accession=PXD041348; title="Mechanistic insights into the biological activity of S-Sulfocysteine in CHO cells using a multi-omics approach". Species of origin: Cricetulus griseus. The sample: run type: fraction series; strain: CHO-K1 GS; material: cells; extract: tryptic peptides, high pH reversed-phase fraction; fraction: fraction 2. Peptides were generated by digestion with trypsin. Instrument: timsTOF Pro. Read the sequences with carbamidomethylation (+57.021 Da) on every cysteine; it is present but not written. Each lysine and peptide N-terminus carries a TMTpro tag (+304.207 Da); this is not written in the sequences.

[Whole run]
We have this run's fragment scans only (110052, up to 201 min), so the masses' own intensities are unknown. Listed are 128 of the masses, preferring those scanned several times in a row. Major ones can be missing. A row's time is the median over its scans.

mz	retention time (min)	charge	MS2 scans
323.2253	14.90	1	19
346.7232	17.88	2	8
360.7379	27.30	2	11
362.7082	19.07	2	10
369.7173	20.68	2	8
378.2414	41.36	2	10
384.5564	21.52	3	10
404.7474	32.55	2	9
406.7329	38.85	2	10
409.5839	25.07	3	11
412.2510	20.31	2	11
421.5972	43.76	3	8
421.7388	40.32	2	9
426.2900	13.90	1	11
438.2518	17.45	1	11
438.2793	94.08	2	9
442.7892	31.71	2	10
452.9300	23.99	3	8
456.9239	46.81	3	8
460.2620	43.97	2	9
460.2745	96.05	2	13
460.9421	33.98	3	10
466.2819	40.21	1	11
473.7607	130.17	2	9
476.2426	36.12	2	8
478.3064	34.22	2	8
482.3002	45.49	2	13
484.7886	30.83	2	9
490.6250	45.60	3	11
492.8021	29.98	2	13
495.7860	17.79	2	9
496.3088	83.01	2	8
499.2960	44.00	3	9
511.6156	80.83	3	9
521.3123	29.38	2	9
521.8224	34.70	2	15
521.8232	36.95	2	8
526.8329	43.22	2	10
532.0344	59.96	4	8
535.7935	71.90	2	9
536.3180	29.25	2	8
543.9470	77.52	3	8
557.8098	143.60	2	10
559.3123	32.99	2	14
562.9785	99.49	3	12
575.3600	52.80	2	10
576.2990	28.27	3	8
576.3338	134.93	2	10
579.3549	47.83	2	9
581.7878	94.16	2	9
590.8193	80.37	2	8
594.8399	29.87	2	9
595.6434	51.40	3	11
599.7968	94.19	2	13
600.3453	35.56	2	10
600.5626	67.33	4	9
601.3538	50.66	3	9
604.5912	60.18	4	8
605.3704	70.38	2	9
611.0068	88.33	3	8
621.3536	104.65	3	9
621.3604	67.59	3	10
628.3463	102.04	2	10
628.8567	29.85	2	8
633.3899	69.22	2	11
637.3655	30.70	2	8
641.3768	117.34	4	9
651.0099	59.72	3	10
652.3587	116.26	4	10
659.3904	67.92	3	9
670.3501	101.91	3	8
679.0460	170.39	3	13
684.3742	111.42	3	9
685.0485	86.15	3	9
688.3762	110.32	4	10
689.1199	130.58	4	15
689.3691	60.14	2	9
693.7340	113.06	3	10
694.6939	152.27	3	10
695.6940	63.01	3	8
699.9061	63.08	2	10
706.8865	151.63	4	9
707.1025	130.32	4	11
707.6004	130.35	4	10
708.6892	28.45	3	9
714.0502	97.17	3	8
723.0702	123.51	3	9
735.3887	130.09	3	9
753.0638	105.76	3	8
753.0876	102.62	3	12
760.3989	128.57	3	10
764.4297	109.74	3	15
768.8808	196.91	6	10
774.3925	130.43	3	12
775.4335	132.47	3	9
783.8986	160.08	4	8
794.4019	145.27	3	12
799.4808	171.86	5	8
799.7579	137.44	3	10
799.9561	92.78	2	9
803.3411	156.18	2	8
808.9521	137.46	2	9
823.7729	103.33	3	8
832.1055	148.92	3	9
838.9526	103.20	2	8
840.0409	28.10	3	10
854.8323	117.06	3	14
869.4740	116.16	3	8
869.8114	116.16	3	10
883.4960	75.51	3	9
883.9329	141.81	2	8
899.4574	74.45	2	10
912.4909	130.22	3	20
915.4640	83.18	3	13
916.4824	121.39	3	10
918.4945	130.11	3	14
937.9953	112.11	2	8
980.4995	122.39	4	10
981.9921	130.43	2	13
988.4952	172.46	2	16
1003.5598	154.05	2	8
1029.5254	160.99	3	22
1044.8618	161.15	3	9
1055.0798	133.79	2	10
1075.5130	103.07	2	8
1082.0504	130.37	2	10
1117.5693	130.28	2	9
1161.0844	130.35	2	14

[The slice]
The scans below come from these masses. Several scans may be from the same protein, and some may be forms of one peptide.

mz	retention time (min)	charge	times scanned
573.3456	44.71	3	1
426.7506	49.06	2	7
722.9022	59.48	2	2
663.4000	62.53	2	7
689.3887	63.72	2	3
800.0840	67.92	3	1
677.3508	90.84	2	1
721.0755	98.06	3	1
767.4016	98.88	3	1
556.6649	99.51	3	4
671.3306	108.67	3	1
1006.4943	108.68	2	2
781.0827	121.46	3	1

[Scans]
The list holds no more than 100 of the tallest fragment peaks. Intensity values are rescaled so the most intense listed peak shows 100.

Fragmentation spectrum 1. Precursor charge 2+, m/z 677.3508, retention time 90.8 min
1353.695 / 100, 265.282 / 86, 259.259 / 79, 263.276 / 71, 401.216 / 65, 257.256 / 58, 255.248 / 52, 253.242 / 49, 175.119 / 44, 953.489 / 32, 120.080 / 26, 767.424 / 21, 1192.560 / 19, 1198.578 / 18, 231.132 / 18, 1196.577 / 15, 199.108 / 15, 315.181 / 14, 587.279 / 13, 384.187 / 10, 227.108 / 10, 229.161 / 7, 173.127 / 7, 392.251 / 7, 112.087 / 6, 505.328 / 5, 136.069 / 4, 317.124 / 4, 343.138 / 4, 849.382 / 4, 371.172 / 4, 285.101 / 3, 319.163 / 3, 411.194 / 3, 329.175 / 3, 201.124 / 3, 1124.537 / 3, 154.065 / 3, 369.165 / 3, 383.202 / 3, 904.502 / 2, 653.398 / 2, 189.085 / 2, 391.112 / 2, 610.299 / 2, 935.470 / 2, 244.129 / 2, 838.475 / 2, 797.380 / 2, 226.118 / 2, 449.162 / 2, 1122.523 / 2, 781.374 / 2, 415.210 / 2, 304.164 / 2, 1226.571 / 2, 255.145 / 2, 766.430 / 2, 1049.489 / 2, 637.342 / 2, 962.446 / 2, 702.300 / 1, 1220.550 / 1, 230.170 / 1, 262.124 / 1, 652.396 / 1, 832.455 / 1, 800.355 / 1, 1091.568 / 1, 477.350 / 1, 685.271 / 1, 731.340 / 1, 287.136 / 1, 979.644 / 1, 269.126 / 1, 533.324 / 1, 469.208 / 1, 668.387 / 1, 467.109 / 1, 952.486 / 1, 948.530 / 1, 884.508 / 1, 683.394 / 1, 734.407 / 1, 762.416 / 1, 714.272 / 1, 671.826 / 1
Matched peaks:
175.119 y1+
304.164 y2+
401.216 y3+
587.279 y5+
702.300 y6+
849.382 y7+
962.446 y8+
392.251 b1+
505.328 b2+
652.396 b3+
767.424 b4+
838.475 b5+
953.489 b6+
287.136 y2-NH3+
383.202 y3-H2O+
384.187 y3-NH3+
685.271 y6-NH3+
343.138 y6-NH3++
935.470 b6-H2O+
1353.695 prec+
112.087 imm(R-NH3)
120.080 imm(F)
Plausible peptides:
  SLFDADPER (confidence 99%)
From: Glucose-6-phosphate isomerase (GPI, P50309)

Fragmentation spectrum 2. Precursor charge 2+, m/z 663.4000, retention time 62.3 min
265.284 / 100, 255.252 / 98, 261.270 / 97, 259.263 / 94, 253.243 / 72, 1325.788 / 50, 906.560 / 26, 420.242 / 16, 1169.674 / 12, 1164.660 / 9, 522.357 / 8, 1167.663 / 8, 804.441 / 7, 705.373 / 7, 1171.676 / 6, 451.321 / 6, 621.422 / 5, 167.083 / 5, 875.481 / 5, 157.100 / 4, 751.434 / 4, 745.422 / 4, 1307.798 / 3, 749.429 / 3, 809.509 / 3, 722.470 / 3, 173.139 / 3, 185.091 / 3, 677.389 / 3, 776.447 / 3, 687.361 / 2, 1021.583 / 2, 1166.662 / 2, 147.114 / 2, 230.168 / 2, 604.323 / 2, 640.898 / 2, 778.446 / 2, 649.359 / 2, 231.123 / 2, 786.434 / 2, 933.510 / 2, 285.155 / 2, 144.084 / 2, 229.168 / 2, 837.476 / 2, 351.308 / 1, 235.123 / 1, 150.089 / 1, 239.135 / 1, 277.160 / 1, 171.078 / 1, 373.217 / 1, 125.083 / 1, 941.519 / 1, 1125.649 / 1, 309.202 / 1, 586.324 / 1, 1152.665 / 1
Matched peaks:
451.321 y1+
522.357 y2+
621.422 y3+
722.470 y4+
809.509 y5+
906.560 y6+
420.242 b1+
604.323 b3+
705.373 b4+
804.441 b5+
875.481 b6+
586.324 b3-H2O+
687.361 b4-H2O+
786.434 b5-H2O+
776.447 a5+
1325.788 prec+
Plausible peptides:
  DPSTVAK (confidence 90%)
From: Glucose-6-phosphate isomerase (GPI, P50309)

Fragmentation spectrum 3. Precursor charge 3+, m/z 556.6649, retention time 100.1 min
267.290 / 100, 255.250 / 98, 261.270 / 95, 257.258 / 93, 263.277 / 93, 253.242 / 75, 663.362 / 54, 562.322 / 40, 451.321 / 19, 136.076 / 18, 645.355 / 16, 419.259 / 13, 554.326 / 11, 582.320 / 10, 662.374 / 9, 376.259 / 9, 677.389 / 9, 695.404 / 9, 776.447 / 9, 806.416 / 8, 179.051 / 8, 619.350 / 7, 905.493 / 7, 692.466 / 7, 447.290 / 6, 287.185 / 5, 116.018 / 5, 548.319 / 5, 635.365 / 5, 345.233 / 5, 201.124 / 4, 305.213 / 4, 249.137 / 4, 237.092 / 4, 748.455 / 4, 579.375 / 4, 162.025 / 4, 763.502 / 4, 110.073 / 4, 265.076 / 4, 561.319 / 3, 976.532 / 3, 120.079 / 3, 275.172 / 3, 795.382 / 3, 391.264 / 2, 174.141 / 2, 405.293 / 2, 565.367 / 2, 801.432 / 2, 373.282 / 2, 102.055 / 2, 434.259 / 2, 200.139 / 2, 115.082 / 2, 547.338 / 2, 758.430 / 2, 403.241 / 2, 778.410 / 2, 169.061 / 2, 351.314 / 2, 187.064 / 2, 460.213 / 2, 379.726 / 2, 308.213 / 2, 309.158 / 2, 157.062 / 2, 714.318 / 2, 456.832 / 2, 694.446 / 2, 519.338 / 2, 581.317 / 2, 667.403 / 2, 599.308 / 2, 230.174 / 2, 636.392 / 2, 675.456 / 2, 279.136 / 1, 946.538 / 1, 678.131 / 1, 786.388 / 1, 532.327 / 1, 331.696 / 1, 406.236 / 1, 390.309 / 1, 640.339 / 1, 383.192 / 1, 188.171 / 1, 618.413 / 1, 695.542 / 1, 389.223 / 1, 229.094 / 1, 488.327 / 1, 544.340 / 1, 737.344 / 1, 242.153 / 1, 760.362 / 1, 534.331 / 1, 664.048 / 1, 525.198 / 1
Matched peaks:
451.321 y1+
579.375 y2+
692.466 y3+
763.502 y4+
447.290 b2+
562.322 b3+
663.362 b4+
776.447 b5+
905.493 b6+
976.532 b7+
645.355 b4-H2O+
758.430 b5-H2O+
748.455 a5+
102.055 imm(E)
305.213 intact tag
Plausible peptides:
  AADTIEALQK (confidence 99%)
From: a variant or close relative of Phospholipid-transporting ATPase (H671_xg20635, A0A061HZG7)

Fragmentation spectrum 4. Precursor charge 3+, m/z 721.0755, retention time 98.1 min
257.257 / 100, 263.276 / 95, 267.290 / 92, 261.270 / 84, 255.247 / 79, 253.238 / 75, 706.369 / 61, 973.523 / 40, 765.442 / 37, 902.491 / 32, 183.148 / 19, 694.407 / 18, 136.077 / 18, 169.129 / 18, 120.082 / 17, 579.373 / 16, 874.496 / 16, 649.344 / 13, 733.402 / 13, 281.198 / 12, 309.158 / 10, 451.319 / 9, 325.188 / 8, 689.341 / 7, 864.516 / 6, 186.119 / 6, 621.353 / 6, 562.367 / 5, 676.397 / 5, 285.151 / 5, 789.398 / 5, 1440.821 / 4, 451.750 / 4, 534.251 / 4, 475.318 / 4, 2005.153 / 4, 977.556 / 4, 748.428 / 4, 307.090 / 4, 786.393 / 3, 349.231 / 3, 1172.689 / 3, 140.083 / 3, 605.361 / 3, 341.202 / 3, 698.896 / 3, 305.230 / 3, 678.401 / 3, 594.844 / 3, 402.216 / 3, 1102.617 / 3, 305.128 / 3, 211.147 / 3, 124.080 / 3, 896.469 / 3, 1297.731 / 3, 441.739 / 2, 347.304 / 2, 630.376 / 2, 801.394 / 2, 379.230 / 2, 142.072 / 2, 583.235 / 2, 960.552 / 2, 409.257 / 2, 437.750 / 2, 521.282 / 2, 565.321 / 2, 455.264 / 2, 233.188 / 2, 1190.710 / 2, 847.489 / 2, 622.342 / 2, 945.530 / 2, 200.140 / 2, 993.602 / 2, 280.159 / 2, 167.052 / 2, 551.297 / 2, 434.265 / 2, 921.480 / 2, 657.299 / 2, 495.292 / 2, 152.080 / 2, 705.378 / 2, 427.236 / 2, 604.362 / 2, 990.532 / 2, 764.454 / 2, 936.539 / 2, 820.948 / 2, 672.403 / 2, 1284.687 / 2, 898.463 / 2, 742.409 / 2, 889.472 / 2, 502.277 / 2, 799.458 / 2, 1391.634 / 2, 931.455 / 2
Matched peaks:
451.319 y1+
579.373 y2+
694.407 y3+
765.442 y4+
864.516 y5+
594.844 y8++
630.376 y9++
434.265 b1+
521.282 b2+
649.344 b3+
706.369 b4+
902.491 b6+
973.523 b7+
1297.731 b10+
676.397 y3-H2O+
748.428 y4-NH3+
847.489 y5-NH3+
960.552 y6-H2O+
689.341 b4-NH3+
786.393 b5-NH3+
621.353 a3+
874.496 a6+
945.530 a7+
325.188 int(PLN)
495.292 int(PLNVA)
Plausible peptides:
  ESQGPVAPLNVADQK (confidence 99%)
From: Solute carrier family 12 member 2 isoform X2 (Slc12a2, A0A8C2MVG7)

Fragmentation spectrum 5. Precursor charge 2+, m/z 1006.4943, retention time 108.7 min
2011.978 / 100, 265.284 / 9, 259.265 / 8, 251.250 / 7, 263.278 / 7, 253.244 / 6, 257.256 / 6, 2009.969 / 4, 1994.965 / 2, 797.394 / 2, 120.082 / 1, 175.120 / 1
Matched peaks:
175.120 y1+
797.394 y6+
2011.978 prec+
120.082 imm(F)
Plausible peptides:
  NEGPGGNLGDFAEFQR (confidence 60%)
  anything else (confidence 40%)
From: General transcription factor 3C polypeptide 4 (Gtf3c4, G3IFQ2), if the peptide is right

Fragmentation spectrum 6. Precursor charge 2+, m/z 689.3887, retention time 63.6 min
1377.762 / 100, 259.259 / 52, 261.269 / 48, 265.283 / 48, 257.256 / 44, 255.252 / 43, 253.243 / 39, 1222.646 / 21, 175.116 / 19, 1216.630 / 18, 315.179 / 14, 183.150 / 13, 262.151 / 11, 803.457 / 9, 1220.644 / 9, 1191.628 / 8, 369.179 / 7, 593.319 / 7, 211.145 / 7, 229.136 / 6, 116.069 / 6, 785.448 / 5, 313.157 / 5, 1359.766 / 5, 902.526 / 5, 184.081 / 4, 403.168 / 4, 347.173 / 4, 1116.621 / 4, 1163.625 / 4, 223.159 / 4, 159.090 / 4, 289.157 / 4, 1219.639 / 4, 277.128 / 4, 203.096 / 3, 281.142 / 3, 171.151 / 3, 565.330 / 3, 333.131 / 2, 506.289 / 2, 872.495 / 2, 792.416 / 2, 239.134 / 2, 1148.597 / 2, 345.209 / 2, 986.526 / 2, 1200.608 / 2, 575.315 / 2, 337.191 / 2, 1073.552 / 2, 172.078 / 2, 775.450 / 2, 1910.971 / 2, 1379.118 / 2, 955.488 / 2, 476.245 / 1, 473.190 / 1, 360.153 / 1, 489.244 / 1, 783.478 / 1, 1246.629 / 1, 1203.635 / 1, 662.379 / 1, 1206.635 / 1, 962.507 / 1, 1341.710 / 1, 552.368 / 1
Matched peaks:
175.116 y1+
262.151 y2+
476.245 y4+
575.315 y5+
785.448 y7+
986.526 y9+
506.289 b2+
593.319 b3+
803.457 b5+
902.526 b6+
1116.621 b8+
360.153 y3-NH3+
565.330 a3+
1377.762 prec+
Plausible peptides:
  SNSPIVVDSR (confidence 90%)
From: Glucose-6-phosphate isomerase (GPI, P50309)

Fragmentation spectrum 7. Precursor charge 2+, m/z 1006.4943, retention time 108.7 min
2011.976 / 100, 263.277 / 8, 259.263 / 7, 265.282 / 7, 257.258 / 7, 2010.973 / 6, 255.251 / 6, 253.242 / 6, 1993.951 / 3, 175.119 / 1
Matched peaks:
175.119 y1+
2011.976 prec+
Plausible peptides:
  NEGPGGNLGDFAEFQR (confidence 60%)
  anything else (confidence 40%)
From: General transcription factor 3C polypeptide 4 (Gtf3c4, G3IFQ2), if the peptide is right

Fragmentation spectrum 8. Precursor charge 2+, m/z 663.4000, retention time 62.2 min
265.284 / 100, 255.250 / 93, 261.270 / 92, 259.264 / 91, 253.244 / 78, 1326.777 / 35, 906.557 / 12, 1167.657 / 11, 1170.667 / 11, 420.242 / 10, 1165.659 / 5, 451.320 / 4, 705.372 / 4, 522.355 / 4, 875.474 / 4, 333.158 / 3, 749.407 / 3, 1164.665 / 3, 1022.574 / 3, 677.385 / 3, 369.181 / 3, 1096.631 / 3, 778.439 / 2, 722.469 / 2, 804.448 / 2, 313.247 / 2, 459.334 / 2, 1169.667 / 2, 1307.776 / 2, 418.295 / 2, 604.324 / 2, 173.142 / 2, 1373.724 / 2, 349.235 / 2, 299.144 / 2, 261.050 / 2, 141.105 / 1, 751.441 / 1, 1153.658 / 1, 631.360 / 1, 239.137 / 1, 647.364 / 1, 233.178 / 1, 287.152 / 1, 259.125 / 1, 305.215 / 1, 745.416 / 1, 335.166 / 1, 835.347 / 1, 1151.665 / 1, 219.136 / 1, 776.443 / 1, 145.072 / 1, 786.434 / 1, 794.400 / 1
Same precursor as scan 2 and at about the same time. Recurring here: scan 2's b3+, b4+, b5+, b6+, y1+, y2+, y4+ and y6+.
Matched peaks:
451.320 y1+
522.355 y2+
722.469 y4+
906.557 y6+
420.242 b1+
604.324 b3+
705.372 b4+
804.448 b5+
875.474 b6+
786.434 b5-H2O+
776.443 a5+
305.215 intact tag
Plausible peptides:
  DPSTVAK (confidence 90%)
From: Glucose-6-phosphate isomerase (GPI, P50309)

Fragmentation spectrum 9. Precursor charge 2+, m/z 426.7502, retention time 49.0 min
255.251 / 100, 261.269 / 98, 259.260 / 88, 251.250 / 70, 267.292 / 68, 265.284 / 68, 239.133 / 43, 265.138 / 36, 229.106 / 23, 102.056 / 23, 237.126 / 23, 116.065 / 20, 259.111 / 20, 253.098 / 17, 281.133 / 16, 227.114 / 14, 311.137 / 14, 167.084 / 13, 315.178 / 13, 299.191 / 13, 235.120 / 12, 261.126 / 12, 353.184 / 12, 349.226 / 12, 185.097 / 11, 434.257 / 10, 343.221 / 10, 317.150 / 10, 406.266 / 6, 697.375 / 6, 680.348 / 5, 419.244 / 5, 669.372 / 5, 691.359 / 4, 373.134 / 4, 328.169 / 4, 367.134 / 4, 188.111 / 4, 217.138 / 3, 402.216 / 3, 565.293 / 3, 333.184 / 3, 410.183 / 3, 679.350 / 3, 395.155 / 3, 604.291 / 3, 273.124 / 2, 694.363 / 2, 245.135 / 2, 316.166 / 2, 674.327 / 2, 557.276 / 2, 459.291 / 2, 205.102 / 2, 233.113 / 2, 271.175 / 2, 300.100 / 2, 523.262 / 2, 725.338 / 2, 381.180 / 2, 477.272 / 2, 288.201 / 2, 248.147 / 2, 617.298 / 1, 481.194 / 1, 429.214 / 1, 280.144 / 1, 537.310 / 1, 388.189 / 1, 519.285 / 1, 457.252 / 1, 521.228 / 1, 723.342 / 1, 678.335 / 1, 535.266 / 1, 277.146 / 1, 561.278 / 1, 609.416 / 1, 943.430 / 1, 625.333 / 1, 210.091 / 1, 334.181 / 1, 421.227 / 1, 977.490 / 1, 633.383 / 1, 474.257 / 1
Matched peaks: -
Plausible peptides: no peptide assigned

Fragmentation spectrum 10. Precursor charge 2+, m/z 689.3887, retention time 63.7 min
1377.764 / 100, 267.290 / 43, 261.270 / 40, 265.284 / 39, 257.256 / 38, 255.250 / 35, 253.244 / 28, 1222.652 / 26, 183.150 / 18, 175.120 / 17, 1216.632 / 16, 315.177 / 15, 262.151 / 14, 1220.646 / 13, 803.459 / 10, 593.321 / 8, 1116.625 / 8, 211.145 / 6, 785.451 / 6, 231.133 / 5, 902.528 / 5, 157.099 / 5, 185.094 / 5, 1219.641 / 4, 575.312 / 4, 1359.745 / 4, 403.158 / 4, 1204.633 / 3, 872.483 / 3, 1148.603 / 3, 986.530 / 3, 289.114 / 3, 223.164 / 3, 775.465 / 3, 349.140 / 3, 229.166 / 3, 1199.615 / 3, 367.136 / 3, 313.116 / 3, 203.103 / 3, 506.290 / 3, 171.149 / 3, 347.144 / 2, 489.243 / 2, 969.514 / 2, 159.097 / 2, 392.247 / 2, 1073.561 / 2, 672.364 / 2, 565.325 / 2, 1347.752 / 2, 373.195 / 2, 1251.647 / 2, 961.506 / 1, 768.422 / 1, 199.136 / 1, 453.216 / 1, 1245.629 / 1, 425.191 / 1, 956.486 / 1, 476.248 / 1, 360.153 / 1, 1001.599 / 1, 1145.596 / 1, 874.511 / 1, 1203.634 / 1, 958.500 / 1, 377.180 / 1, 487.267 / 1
The same precursor as scan 6 and at about the same time. Recurring here: that scan's b6+, b8+, y1+, y2+, y4+, y5+, y7+ and y9+.
Matched peaks:
175.120 y1+
262.151 y2+
377.180 y3+
476.248 y4+
575.312 y5+
785.451 y7+
872.483 y8+
986.530 y9+
392.247 b1+
506.290 b2+
593.321 b3+
803.459 b5+
902.528 b6+
1001.599 b7+
1116.625 b8+
360.153 y3-NH3+
768.422 y7-NH3+
969.514 y9-NH3+
672.364 b4-H2O+
565.325 a3+
775.465 a5+
1377.764 prec+
Plausible peptides:
  SNSPIVVDSR (confidence 99%)
From: Glucose-6-phosphate isomerase (GPI, P50309)

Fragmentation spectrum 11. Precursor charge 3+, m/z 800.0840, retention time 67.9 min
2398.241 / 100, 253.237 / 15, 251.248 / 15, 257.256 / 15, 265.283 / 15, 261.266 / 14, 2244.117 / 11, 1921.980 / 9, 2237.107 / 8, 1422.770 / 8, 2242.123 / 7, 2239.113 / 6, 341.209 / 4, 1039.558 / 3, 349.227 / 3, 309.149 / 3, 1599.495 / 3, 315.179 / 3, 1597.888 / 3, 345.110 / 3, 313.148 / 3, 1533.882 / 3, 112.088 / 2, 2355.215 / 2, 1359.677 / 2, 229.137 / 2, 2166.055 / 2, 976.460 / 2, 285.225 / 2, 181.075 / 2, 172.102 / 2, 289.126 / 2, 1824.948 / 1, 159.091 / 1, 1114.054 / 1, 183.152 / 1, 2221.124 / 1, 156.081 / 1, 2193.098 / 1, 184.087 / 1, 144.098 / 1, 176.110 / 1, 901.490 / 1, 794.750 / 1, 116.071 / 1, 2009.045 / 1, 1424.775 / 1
Matched peaks:
1039.558 y10+
1422.770 y14+
976.460 b9+
1359.677 b13+
1824.948 b18+
1921.980 b19+
2009.045 b20+
2398.241 prec+
Plausible peptides:
  GDGAAAGGDGLGRPLGPTPSQSR (confidence 60%)
  anything else (confidence 40%)
From: Solute carrier family 12 member 2 isoform X2 (Slc12a2, A0A8C2MVG7), if the peptide is right

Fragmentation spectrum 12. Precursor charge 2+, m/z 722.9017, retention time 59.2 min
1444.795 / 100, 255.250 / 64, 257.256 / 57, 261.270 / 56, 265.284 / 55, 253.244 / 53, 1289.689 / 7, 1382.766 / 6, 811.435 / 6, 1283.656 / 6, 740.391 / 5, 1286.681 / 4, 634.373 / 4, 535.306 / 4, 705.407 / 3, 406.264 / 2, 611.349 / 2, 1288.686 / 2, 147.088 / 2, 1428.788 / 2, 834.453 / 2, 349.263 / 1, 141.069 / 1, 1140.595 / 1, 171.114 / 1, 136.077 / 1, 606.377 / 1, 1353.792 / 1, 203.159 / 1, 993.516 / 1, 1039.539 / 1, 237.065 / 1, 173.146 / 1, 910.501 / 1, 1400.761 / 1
Matched peaks:
611.349 y2+
740.391 y3+
811.435 y4+
910.501 y5+
1039.539 y6+
406.264 b1+
535.306 b2+
634.373 b3+
705.407 b4+
834.453 b5+
606.377 a3+
1444.795 prec+
Plausible peptides:
  TEVAECK (confidence 90%)
From: General transcription factor 3C polypeptide 4 (Gtf3c4, G3IFQ2)

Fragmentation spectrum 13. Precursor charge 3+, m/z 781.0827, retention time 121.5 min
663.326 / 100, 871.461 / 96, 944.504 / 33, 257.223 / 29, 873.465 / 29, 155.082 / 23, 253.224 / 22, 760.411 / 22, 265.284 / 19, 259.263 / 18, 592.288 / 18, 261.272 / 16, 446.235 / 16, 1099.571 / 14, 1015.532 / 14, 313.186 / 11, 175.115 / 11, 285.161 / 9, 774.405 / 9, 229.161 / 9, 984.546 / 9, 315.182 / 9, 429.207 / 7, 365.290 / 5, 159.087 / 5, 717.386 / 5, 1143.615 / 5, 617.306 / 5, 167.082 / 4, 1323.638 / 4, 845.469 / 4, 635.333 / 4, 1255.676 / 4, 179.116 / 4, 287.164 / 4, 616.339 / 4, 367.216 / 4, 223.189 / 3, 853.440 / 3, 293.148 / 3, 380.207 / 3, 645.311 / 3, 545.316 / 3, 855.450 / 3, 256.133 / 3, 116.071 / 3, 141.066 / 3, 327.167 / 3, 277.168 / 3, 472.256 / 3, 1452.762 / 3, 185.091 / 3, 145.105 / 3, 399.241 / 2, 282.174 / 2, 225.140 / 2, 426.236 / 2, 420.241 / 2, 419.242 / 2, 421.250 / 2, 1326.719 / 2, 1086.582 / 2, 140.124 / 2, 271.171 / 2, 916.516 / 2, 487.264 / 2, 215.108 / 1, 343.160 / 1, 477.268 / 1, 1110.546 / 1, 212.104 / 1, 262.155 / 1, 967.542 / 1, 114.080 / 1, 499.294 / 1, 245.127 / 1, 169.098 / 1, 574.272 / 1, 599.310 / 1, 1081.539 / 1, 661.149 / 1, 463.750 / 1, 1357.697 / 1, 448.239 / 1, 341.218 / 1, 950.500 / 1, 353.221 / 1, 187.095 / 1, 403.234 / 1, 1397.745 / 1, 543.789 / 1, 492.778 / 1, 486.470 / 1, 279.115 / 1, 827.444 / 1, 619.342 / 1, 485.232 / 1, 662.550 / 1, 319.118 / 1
Matched peaks:
262.155 y2+
446.235 y4+
616.339 y6+
717.386 y7+
774.405 y8+
871.461 y9+
984.546 y10+
492.778 y10++
1099.571 y11+
1255.676 y13+
1326.719 y14+
1397.745 y15+
420.241 b1+
477.268 b2+
592.288 b3+
663.326 b4+
873.465 b6+
944.504 b7+
1015.532 b8+
1086.582 b9+
1143.615 b10+
1357.697 b12+
245.127 y2-NH3+
429.207 y4-NH3+
215.108 y4-NH3++
599.310 y6-NH3+
853.440 y9-H2O+
619.342 y13-H2O++
574.272 b3-H2O+
645.311 b4-H2O+
855.450 b6-H2O+
1452.762 b13-H2O+
635.333 a4+
845.469 a6+
155.082 int(PG)
167.082 int(PS-H2O)
169.098 int(AP)
185.091 int(PS)
327.167 int(PGTA)
343.160 int(AGVD)
353.221 int(APLA)
426.236 int(PGTAV)
Plausible peptides:
  DGDAPLAAAGVDLPGTAVPSSR (confidence 99%)
From: Solute carrier family 12 member 2 isoform X2 (Slc12a2, A0A8C2MVG7)

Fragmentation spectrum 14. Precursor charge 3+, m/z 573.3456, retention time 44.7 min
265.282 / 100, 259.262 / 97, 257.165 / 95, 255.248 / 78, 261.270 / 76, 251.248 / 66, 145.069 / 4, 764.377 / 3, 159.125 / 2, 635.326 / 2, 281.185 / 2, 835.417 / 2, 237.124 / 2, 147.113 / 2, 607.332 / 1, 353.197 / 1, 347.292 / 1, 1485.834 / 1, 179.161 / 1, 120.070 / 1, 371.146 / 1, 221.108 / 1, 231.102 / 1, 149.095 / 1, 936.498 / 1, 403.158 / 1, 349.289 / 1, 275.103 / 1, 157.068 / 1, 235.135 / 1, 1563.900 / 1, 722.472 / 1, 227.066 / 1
Matched peaks:
635.326 b3+
764.377 b4+
835.417 b5+
607.332 a3+
Plausible peptides:
  SNEEAKK (confidence 90%)
From: Glucose-6-phosphate isomerase (GPI, P50309)

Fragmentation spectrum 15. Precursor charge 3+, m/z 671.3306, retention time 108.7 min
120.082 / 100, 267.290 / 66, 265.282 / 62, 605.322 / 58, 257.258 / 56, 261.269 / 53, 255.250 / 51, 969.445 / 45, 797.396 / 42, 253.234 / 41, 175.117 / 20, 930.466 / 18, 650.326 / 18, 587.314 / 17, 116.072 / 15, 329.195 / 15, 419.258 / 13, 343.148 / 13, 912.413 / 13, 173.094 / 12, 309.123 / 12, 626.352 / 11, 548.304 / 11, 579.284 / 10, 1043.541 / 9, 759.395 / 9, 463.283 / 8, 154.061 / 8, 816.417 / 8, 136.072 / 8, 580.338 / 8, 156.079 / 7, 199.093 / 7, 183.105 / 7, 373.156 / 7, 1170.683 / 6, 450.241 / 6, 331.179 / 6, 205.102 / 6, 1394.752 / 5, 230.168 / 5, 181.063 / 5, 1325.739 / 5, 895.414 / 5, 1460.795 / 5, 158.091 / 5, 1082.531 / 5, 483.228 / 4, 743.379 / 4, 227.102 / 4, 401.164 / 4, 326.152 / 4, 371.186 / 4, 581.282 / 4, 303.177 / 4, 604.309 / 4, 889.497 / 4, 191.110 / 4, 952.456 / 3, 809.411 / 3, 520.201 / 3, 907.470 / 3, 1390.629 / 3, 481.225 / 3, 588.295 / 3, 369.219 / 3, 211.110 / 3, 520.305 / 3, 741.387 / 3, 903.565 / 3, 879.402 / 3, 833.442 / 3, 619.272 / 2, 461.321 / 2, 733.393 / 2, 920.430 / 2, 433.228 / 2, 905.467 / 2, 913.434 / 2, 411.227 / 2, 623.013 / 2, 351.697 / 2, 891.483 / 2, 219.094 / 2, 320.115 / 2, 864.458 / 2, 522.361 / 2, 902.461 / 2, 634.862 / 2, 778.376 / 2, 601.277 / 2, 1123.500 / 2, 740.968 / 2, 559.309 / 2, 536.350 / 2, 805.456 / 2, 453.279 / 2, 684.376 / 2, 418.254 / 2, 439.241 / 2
Matched peaks:
175.117 y1+
303.177 y2+
450.241 y3+
579.284 y4+
650.326 y5+
797.396 y6+
912.413 y7+
969.445 y8+
1082.531 y9+
419.258 b1+
548.304 b2+
605.322 b3+
759.395 b5+
816.417 b6+
930.466 b7+
1043.541 b8+
158.091 y1-NH3+
433.228 y3-NH3+
1390.629 y13-NH3+
587.314 b3-H2O+
588.295 b3-NH3+
684.376 b4-H2O+
741.387 b5-H2O+
913.434 b7-NH3+
520.305 a2+
902.461 a7+
120.082 imm(F)
Plausible peptides:
  NEGPGGNLGDFAEFQR (confidence 99%)
From: General transcription factor 3C polypeptide 4 (Gtf3c4, G3IFQ2)

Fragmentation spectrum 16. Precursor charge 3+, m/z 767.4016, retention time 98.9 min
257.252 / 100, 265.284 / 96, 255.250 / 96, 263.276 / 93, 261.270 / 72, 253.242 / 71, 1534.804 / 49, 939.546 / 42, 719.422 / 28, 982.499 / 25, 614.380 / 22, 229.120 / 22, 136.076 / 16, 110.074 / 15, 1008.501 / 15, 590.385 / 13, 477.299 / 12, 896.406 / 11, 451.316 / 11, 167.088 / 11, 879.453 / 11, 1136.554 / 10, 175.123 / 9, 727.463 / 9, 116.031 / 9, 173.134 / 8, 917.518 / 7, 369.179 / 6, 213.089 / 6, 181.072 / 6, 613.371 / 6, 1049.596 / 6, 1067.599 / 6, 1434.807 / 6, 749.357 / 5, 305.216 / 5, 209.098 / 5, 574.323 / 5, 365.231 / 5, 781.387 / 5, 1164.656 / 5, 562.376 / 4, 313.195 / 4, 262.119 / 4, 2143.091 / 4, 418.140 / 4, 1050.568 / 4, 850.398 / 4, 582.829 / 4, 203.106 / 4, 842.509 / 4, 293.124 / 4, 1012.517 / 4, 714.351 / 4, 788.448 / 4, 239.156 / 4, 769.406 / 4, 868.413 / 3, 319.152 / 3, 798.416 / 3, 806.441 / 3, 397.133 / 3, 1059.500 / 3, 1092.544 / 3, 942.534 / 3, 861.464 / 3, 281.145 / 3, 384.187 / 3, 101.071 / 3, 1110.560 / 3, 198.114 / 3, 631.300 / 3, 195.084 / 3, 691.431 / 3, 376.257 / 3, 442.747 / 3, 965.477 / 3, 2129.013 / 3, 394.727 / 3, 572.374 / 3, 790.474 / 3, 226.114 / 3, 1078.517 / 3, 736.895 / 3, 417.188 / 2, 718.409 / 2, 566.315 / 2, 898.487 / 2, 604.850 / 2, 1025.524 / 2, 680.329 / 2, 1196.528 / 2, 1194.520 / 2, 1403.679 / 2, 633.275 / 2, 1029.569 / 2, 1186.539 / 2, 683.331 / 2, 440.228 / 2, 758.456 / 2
Matched peaks:
451.316 y1+
614.380 y2+
727.463 y3+
939.546 y5+
1067.599 y6+
1164.656 y7+
582.829 y7++
376.257 b1+
477.299 b2+
590.385 b3+
719.422 b4+
879.453 b5+
1008.501 b6+
1136.554 b7+
1049.596 y6-H2O+
1050.568 y6-NH3+
574.323 y7-NH3++
572.374 b3-H2O+
691.431 a4+
418.140 int(CEQ)
101.071 imm(Q)
136.076 imm(Y)
305.216 intact tag
Plausible peptides:
  ATIECEQPQPDLYK (confidence 90%)
From: Phospholipid-transporting ATPase (H671_xg20635, A0A061HZG7)

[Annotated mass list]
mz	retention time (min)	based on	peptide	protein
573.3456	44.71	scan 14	SNEEAKK	GPI
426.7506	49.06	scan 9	unlabelled	-
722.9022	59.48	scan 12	TEVAECK	Gtf3c4
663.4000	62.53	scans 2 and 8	DPSTVAK	GPI
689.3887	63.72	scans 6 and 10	SNSPIVVDSR	GPI
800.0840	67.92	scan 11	GDGAAAGGDGLGRPLGPTPSQSR (uncertain)	Slc12a2, if the peptide is right
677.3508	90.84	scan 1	SLFDADPER	GPI
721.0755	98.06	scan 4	ESQGPVAPLNVADQK	Slc12a2
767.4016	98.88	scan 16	ATIECEQPQPDLYK	Phospholipid-transporting ATPase (A0A061HZG7)
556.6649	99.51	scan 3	AADTIEALQK	a variant or close relative of Phospholipid-transporting ATPase (A0A061HZG7)
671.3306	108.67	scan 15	NEGPGGNLGDFAEFQR	Gtf3c4
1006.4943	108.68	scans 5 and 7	NEGPGGNLGDFAEFQR (uncertain)	Gtf3c4, if the peptide is right
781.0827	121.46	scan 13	DGDAPLAAAGVDLPGTAVPSSR	Slc12a2

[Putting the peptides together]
- Scans 1, 2, 6, 8, 10 and 14: 4 peptides of Glucose-6-phosphate isomerase (GPI, P50309). These scans cover residues 28-36, 107-116, 235-241 and 441-447 of its 558 residues.
- Scans 3 and 16: 2 peptides of Phospholipid-transporting ATPase (H671_xg20635, A0A061HZG7) or of its close relatives.
- Scans 4 and 13: 2 peptides of Solute carrier family 12 member 2 isoform X2 (Slc12a2, A0A8C2MVG7). These scans cover residues 18-39 and 978-992 of its 1197 residues. Scan 11 may belong here too.
- Scans 12 and 15: 2 peptides of General transcription factor 3C polypeptide 4 (Gtf3c4, G3IFQ2). These scans cover residues 120-126 and 222-237 of its 817 residues. Scans 5 and 7 may belong here too.